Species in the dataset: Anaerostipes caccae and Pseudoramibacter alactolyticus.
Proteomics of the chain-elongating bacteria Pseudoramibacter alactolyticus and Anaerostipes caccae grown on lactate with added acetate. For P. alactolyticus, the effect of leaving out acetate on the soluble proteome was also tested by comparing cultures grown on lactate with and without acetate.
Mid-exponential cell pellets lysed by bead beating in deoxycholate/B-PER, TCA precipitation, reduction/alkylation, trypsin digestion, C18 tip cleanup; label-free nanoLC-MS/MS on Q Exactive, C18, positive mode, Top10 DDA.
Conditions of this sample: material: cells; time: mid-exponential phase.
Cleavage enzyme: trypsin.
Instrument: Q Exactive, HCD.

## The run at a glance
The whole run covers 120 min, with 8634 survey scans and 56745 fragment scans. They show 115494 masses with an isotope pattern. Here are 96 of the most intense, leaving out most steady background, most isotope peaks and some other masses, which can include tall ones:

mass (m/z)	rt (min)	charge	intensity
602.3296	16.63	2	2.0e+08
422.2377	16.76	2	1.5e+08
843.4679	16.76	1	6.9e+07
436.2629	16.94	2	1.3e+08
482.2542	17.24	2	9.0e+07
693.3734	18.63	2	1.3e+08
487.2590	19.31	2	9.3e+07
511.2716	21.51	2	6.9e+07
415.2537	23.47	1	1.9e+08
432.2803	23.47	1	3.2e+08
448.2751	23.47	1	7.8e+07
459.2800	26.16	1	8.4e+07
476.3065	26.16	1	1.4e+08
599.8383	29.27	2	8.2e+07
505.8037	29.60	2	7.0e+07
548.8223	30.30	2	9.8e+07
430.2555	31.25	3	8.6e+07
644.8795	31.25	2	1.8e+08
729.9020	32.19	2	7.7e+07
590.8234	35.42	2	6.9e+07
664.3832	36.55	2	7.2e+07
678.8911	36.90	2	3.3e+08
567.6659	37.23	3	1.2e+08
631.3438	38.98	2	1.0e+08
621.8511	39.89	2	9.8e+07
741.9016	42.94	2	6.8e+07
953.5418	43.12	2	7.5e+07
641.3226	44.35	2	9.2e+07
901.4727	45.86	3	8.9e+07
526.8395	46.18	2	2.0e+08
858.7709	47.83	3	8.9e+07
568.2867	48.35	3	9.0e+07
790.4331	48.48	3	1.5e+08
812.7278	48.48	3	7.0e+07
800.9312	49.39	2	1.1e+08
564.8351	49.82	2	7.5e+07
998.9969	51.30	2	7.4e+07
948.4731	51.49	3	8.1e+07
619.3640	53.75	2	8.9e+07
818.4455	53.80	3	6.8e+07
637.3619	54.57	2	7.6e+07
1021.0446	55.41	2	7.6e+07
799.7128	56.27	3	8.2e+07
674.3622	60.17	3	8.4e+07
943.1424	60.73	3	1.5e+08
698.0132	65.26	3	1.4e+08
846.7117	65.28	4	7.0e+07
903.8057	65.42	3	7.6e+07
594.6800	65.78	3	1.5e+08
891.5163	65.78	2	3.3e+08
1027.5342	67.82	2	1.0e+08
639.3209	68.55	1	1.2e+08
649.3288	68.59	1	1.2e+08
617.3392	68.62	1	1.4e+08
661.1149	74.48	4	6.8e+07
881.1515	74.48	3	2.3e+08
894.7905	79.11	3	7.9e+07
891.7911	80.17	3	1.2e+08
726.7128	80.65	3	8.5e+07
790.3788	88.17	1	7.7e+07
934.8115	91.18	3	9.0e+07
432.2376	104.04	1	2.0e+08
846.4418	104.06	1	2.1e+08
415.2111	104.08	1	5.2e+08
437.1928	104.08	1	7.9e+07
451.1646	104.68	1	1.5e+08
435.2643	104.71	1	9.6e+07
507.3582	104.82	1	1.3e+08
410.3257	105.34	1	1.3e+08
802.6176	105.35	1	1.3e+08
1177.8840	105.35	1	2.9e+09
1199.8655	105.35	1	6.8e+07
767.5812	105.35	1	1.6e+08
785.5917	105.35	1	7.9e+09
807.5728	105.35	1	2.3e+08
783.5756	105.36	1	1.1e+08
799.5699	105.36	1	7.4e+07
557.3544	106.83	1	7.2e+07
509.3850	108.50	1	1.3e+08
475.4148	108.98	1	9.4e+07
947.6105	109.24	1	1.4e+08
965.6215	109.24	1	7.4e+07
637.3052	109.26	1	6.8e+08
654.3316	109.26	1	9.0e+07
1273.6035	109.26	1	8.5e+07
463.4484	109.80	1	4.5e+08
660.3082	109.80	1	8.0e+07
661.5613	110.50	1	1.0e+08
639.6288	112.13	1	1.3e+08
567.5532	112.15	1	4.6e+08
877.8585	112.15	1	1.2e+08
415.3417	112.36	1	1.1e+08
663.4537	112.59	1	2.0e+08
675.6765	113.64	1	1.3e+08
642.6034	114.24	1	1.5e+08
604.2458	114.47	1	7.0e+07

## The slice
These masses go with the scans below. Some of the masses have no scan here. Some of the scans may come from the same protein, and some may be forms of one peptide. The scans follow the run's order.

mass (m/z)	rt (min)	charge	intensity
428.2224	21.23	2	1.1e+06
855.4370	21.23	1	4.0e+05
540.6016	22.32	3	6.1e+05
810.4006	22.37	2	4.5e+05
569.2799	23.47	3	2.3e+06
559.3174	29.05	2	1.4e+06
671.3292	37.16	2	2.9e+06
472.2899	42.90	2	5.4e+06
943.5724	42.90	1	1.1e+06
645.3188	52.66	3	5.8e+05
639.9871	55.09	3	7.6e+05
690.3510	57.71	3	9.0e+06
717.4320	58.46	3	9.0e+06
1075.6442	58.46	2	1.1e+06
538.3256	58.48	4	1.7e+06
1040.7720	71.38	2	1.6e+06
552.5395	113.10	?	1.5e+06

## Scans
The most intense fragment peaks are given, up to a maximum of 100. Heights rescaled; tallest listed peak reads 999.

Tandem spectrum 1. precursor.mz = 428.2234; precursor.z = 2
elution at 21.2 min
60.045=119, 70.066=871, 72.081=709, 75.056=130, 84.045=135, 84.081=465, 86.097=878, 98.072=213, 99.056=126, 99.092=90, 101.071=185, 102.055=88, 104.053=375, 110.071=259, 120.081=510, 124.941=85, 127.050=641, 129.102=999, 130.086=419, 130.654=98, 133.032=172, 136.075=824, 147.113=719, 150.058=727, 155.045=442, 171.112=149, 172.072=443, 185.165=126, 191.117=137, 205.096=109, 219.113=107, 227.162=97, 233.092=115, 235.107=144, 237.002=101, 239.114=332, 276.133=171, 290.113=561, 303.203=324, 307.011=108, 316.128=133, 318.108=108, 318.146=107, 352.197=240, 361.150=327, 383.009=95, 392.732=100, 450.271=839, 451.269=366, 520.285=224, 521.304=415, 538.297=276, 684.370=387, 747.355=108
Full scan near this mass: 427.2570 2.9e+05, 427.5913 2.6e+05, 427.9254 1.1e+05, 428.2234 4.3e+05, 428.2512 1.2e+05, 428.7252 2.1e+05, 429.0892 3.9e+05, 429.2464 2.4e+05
Ion assignments: immonium V at 72.081, immonium K-17 at 84.081, immonium F at 120.081, y1-18 at 129.102, y1-17 at 130.086, immonium Y at 136.075, y1 at 147.113, b2-17 at 155.045, b2 at 172.072, int(AFG) at 276.133, y3 at 303.203, b3-17 at 318.108, y4 at 450.271, y5 at 521.304, y6 at 684.370
Matches:
1. GNYAFGVK (confidence 90%)
Source protein: Large ribosomal subunit protein uL5 (rplE, E6MHL4)

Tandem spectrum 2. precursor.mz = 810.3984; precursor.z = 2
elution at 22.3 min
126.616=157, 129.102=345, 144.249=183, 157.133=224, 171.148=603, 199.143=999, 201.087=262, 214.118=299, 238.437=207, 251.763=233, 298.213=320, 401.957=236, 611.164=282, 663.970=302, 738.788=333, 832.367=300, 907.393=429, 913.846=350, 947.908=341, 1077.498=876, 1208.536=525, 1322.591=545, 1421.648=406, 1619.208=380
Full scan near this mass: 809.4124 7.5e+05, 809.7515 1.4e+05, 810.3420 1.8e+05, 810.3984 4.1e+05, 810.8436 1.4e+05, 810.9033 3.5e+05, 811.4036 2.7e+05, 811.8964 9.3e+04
Ion assignments: y1-18 at 129.102, a2 at 171.148, b2 at 199.143, int(VN) at 214.118, b3 at 298.213, y7-18 at 832.367, y8 at 907.393, y10 at 1077.498, y11 at 1208.536, y12 at 1322.591, y13 at 1421.648
Matches:
1. VVVNMGLGDC(cam)KDNAK (confidence 90%)
Source protein: Large ribosomal subunit protein uL5 (rplE, E6MHL4)

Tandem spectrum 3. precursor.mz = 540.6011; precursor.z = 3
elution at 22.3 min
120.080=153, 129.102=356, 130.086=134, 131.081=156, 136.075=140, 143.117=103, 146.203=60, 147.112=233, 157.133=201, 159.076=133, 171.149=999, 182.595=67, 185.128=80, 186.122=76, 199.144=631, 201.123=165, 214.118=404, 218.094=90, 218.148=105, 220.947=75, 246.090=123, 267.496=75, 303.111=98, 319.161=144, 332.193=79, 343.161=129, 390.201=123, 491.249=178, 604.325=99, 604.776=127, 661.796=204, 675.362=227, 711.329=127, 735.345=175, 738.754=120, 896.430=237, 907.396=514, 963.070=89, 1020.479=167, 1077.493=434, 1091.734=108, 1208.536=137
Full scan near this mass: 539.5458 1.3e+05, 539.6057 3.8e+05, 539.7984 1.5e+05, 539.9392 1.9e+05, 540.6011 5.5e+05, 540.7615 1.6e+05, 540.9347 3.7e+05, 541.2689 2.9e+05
The same neutral mass as scan 2, at another charge and at about the same time. Recurring here: scan 2's b2, y8, y10 and y11.
Ion assignments: y1-18 at 129.102, y1-17 at 130.086, y1 at 147.112, a2 at 171.149, int(VN-28) at 186.122, b2 at 199.144, y2-17 at 201.123, int(VN) at 214.118, int(NM-28) at 218.094, y2 at 218.148, int(NM) at 246.090, int(NMG) at 303.111, y3 at 332.193, int(GLGD) at 343.161, y11^2 at 604.776, y12^2 at 661.796, y13^2 at 711.329, y6 at 735.345, y8 at 907.396, y9 at 1020.479, y10 at 1077.493, y11 at 1208.536
Matches:
1. VVVNMGLGDC(cam)KDNAK (confidence 99%)
Source protein: Large ribosomal subunit protein uL5 (rplE, E6MHL4)

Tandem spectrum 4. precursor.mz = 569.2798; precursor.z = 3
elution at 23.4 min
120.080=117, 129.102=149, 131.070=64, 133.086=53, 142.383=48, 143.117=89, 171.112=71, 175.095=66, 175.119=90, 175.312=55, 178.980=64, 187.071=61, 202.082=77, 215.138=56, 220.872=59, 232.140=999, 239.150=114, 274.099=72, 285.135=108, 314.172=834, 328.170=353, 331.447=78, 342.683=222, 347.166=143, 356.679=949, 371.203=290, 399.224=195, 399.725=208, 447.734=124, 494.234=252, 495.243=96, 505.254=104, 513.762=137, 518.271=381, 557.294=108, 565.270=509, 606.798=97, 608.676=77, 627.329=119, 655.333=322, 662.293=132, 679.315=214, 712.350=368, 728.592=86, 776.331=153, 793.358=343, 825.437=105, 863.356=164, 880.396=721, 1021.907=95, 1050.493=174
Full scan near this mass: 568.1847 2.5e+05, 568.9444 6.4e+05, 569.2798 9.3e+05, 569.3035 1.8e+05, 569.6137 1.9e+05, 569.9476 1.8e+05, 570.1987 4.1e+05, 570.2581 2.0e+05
Ion assignments: b2-17^2 at 120.080, int(GL-28) at 143.117, int(GL) at 171.112, y1 at 175.119, int(SN) at 202.082, y2 at 232.140, b2-17 at 239.150, int(FH) at 285.135, b5^2 at 328.170, y3 at 347.166, b6^2 at 356.679, b3 at 371.203, b8-18^2 at 447.734, y4 at 494.234, b9^2 at 513.762, b4 at 518.271, y5 at 565.270, b5 at 655.333, y6-17 at 662.293, y6 at 679.315, b6 at 712.350, y7-17 at 776.331, y7 at 793.358, b7 at 825.437, y8-17 at 863.356, y8 at 880.396, y10 at 1050.493
Matches:
1. VRDFHGLSNNAFDGR isolated at M+1 (confidence 99%)
Source protein: Large ribosomal subunit protein uL5 (rplE, E6MHL4)

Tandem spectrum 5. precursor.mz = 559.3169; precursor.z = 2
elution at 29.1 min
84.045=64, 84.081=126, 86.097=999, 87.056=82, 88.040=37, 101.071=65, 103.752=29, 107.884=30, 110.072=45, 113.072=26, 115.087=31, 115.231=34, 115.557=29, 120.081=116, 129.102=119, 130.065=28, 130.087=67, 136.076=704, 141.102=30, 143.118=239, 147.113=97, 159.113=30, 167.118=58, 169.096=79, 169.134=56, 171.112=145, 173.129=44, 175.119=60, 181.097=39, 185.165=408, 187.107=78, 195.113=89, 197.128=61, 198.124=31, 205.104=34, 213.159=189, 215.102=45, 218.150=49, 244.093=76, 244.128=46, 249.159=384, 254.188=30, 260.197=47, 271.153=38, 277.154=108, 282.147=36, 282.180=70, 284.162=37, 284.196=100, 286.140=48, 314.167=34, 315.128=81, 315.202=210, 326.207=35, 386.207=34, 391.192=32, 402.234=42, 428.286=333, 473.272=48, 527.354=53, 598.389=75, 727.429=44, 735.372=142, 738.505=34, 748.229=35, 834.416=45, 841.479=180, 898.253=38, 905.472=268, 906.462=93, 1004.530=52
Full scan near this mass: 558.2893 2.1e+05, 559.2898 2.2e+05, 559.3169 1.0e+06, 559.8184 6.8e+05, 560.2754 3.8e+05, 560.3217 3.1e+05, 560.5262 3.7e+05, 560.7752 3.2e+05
Ion assignments: immonium E-18 at 84.045, immonium K-17 at 84.081, immonium L/I at 86.097, immonium N at 87.056, y1-18 at 129.102, y1-17 at 130.087, immonium Y at 136.076, int(PA-28) at 141.102, int(AV-28) at 143.118, y1 at 147.113, int(PA) at 169.096, int(VP-28) at 169.134, int(AV) at 171.112, int(VP) at 197.128, int(NE) at 244.093, a2 at 249.159, y2 at 260.197, b2 at 277.154, int(PAL) at 282.180, int(NEA) at 315.128, b3 at 391.192, y4 at 428.286, y5 at 527.354, y6 at 598.389, y7 at 727.429, y8 at 841.479
Matches:
1. YLNEAVPALK (confidence 99%)
Source protein: Large ribosomal subunit protein uL5 (rplE, E6MHL4)

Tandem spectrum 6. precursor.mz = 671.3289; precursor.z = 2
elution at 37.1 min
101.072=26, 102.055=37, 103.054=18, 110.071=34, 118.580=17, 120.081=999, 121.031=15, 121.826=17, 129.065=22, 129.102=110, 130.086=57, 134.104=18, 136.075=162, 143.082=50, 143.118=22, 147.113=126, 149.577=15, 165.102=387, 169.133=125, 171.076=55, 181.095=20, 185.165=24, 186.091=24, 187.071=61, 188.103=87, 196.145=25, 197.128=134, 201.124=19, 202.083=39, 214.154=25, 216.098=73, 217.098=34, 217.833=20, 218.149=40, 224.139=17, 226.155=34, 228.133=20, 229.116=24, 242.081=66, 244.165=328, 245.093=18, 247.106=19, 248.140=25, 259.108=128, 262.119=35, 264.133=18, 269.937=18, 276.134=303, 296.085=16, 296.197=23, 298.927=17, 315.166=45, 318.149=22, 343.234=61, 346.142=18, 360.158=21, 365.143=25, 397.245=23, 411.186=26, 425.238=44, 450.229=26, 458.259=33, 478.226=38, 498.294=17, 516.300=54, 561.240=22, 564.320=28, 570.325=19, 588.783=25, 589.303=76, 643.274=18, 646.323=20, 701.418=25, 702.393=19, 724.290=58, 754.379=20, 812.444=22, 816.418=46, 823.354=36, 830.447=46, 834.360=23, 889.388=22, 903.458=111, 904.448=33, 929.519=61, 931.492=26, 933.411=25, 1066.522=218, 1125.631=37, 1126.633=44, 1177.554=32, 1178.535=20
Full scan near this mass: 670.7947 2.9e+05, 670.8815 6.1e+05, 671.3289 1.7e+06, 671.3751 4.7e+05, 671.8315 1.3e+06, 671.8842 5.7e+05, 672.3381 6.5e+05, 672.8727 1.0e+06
Ion assignments: immonium Q at 101.072, immonium F at 120.081, y1-18 at 129.102, y1-17 at 130.086, immonium Y at 136.075, y1 at 147.113, int(VP-28) at 169.133, int(VP) at 197.128, int(SN) at 202.083, y2-18 at 226.155, int(NI) at 228.133, y2 at 244.165, a2 at 248.140, b2-17 at 259.108, b2 at 276.134, int(SNI) at 315.166, y3 at 343.234, int(MDV) at 346.142, int(IMD) at 360.158, int(YSN) at 365.143, y4 at 458.259, int(YSNI) at 478.226, y10-18^2 at 588.783, y5 at 589.303, y6 at 702.393, y7 at 816.418, y8 at 903.458, y9 at 1066.522, b10-17 at 1178.535
Matches:
1. FQYSNIMDVPK (confidence 99%)
Source protein: Large ribosomal subunit protein uL5 (rplE, E6MHL4)

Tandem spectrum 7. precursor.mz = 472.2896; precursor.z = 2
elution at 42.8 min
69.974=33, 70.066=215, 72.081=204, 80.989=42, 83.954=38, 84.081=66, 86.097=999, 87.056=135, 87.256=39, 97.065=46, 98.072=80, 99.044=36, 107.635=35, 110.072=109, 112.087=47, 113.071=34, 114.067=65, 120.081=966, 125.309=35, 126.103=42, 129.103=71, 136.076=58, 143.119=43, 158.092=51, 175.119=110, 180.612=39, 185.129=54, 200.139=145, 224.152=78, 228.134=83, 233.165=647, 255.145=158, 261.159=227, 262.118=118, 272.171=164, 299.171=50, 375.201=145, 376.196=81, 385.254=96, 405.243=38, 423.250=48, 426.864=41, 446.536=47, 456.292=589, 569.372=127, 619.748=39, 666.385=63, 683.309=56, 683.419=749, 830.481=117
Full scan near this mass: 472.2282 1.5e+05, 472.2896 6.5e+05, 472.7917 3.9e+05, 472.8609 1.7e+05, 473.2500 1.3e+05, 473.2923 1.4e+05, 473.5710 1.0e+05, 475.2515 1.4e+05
Ion assignments: immonium P at 70.066, immonium L/I at 86.097, immonium N at 87.056, immonium R-17 at 112.087, immonium F at 120.081, y1-17 at 158.092, y1 at 175.119, int(IA) at 185.129, int(NI-28) at 200.139, int(NI) at 228.134, a2 at 233.165, y2-17 at 255.145, b2 at 261.159, int(FN) at 262.118, y2 at 272.171, int(NIA) at 299.171, b3 at 375.201, y3 at 385.254, y4 at 456.292, y5 at 569.372, y6 at 683.419, y7 at 830.481
Matches:
1. LFNIALPR (confidence 99%)
Source protein: Large ribosomal subunit protein uL5 (rplE, E6MHL4)

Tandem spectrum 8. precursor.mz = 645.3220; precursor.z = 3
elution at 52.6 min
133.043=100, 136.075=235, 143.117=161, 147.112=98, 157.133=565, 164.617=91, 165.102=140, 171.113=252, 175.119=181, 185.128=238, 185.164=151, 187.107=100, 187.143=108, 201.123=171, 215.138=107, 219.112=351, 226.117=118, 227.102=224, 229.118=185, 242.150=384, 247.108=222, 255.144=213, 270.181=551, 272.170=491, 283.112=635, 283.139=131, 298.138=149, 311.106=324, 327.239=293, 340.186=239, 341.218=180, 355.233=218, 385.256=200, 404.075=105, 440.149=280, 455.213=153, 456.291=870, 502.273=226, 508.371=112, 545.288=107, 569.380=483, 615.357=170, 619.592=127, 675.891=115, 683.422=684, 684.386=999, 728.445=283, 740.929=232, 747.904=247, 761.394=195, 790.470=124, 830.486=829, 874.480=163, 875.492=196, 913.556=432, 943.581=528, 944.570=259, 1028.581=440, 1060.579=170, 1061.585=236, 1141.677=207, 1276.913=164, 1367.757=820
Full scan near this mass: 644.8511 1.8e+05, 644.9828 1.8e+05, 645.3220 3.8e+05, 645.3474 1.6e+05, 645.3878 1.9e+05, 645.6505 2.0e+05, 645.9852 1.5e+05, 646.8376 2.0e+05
Ion assignments: immonium C(cam) at 133.043, immonium Y at 136.075, y1 at 175.119, b2-64 at 247.108, y2-17 at 255.144, y2 at 272.170, a2 at 283.112, b2 at 311.106, y3 at 385.256, b3 at 440.149, y4 at 456.291, y5 at 569.380, y6 at 683.422, y7 at 830.486, y8 at 943.581
Matches:
1. M(ox)YEFC(cam)DKLFNIALPR isolated at M+1 (confidence 99%)
Source protein: Large ribosomal subunit protein uL5 (rplE, E6MHL4)

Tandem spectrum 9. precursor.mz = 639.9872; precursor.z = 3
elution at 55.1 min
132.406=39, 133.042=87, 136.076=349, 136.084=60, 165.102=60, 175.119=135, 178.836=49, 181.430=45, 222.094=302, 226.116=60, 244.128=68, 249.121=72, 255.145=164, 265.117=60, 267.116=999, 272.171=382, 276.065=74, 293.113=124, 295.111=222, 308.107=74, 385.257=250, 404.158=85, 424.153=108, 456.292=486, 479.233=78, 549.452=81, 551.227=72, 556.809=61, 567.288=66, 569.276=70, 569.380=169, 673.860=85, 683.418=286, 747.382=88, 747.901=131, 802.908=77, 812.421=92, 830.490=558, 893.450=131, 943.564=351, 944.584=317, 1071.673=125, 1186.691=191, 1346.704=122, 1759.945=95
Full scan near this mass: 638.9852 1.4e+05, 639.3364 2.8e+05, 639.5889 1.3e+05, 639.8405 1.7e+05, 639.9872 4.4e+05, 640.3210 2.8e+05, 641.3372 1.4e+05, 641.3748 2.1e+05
Ion assignments: immonium C(cam) at 133.042, immonium Y at 136.076, y1 at 175.119, int(DK) at 244.128, y2-17 at 255.145, int(YE-28) at 265.117, a2 at 267.116, y2 at 272.171, int(C(cam)D) at 276.065, int(YE) at 293.113, b2 at 295.111, int(FC(cam)) at 308.107, y3 at 385.257, int(C(cam)DK) at 404.158, b3 at 424.153, y4 at 456.292, int(FC(cam)DK) at 551.227, y5 at 569.380, y11^2 at 673.860, y6 at 683.418, y13-18^2 at 802.908, y7 at 830.490, y14^2 at 893.450, y8 at 943.564, y9 at 1071.673, y10 at 1186.691, y11 at 1346.704
Matches:
1. MYEFC(cam)DKLFNIALPR isolated at M+1 (confidence 99%)
Source protein: Large ribosomal subunit protein uL5 (rplE, E6MHL4)

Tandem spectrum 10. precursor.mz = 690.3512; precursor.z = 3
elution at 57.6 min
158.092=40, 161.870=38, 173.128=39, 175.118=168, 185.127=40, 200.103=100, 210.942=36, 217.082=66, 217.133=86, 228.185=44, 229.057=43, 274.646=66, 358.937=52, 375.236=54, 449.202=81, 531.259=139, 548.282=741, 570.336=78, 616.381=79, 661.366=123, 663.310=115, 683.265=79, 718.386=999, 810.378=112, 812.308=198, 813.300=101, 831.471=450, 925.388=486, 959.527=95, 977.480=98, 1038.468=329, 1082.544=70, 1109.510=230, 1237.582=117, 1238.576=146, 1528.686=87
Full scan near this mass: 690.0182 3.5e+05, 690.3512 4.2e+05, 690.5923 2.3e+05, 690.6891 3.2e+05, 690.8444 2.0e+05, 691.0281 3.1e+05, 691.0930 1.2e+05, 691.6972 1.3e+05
Ion assignments: y1-17 at 158.092, y1 at 175.118, int(LA) at 185.127, int(AQ) at 200.103, b2 at 217.082, y4^2 at 274.646, y4-17 at 531.259, y4 at 548.282, y5 at 661.366, b6 at 683.265, y6 at 718.386, b7 at 812.308, y7 at 831.471, b8 at 925.388, y8 at 959.527, b9 at 1038.468, b10 at 1109.510
Matches:
1. TDEEAHELLAQLGLPFER isolated at M+1 (confidence 99%)
Source protein: Large ribosomal subunit protein uL5 (rplE, E6MHL4)

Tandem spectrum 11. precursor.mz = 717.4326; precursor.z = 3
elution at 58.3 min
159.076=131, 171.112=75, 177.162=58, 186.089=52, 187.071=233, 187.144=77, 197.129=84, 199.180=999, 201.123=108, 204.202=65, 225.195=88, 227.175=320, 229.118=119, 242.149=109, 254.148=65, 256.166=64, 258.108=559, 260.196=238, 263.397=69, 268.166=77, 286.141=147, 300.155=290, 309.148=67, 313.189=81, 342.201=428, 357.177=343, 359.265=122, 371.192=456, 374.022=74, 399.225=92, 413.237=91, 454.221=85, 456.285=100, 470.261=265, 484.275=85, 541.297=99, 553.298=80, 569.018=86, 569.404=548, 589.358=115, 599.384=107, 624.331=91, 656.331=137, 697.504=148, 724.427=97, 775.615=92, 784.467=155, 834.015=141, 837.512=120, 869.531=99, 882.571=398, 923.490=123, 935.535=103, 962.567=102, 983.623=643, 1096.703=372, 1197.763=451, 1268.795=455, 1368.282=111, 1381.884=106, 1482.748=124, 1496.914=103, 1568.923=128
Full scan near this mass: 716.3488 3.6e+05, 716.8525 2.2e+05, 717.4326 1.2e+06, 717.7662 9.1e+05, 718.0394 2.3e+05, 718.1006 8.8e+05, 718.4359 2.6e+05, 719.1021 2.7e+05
Ion assignments: int(TG) at 159.076, int(AV) at 171.112, int(GQ) at 186.089, int(DA) at 187.071, a2 at 199.180, int(LD-28) at 201.123, b2 at 227.175, int(LD) at 229.118, int(AAV) at 242.149, int(DAA) at 258.108, y2 at 260.196, int(VAD) at 286.141, int(LDA) at 300.155, int(AAVA) at 313.189, b3 at 342.201, int(DAAV) at 357.177, y3 at 359.265, int(LDAA) at 371.192, int(VADL) at 399.225, b4 at 413.237, a5 at 456.285, b5 at 484.275, y5 at 569.404, y11^2 at 599.384, y6 at 697.504, y15^2 at 784.467, y16^2 at 834.015, y17^2 at 869.531, y8 at 882.571, b10-18 at 935.535, y19^2 at 962.567, y9 at 983.623, y10 at 1096.703, y11 at 1197.763, y12 at 1268.795, y13 at 1381.884, y14 at 1496.914
Matches:
1. LLDAAVADLATITGQKPIVLK (confidence 99%)
Source protein: Large ribosomal subunit protein uL5 (rplE, E6MHL4)

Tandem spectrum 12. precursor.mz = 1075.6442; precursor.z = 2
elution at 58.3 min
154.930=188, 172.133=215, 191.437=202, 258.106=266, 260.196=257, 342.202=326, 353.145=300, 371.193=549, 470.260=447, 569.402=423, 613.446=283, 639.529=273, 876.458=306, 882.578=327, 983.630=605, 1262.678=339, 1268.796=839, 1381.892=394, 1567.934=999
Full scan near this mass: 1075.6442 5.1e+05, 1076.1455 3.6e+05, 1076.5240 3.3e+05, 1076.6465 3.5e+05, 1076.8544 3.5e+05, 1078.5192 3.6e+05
The same neutral mass as scan 11, in a different charge state and at about the same time. Shared peaks include scan 11's b3, y2, y5, y8, y9, y12 and y13.
Ion assignments: y2 at 260.196, b3 at 342.202, int(LDAA) at 371.193, y5 at 569.402, y8 at 882.578, y9 at 983.630, y12 at 1268.796, y13 at 1381.892, y15 at 1567.934
Matches:
1. LLDAAVADLATITGQKPIVLK (confidence 90%)
Source protein: Large ribosomal subunit protein uL5 (rplE, E6MHL4)

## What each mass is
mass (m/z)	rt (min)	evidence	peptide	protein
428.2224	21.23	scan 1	GNYAFGVK	rplE
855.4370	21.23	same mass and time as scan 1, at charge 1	GNYAFGVK	rplE
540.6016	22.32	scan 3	VVVNMGLGDC(cam)KDNAK	rplE
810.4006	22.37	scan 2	VVVNMGLGDC(cam)KDNAK	rplE
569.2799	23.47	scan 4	VRDFHGLSNNAFDGR isolated at M+1	rplE
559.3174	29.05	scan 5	YLNEAVPALK	rplE
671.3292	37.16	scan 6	FQYSNIMDVPK	rplE
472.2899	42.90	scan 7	LFNIALPR	rplE
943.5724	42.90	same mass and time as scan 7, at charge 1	LFNIALPR	rplE
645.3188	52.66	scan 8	M(ox)YEFC(cam)DKLFNIALPR isolated at M+1	rplE
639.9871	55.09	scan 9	MYEFC(cam)DKLFNIALPR isolated at M+1	rplE
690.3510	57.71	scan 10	TDEEAHELLAQLGLPFER isolated at M+1	rplE
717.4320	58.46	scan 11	LLDAAVADLATITGQKPIVLK	rplE
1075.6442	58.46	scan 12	LLDAAVADLATITGQKPIVLK	rplE
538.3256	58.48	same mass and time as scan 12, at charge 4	LLDAAVADLATITGQKPIVLK	rplE
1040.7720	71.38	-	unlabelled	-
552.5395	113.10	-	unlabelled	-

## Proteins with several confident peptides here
- Scans 1, 2, 3, 4, 5, 6, 7, 8, 9, 10, 11 and 12: 9 peptides of Large ribosomal subunit protein uL5 (rplE, E6MHL4). These scans cover residues 5-14, 17-27, 31-66, 93-130 and 159-176 of its 176 residues.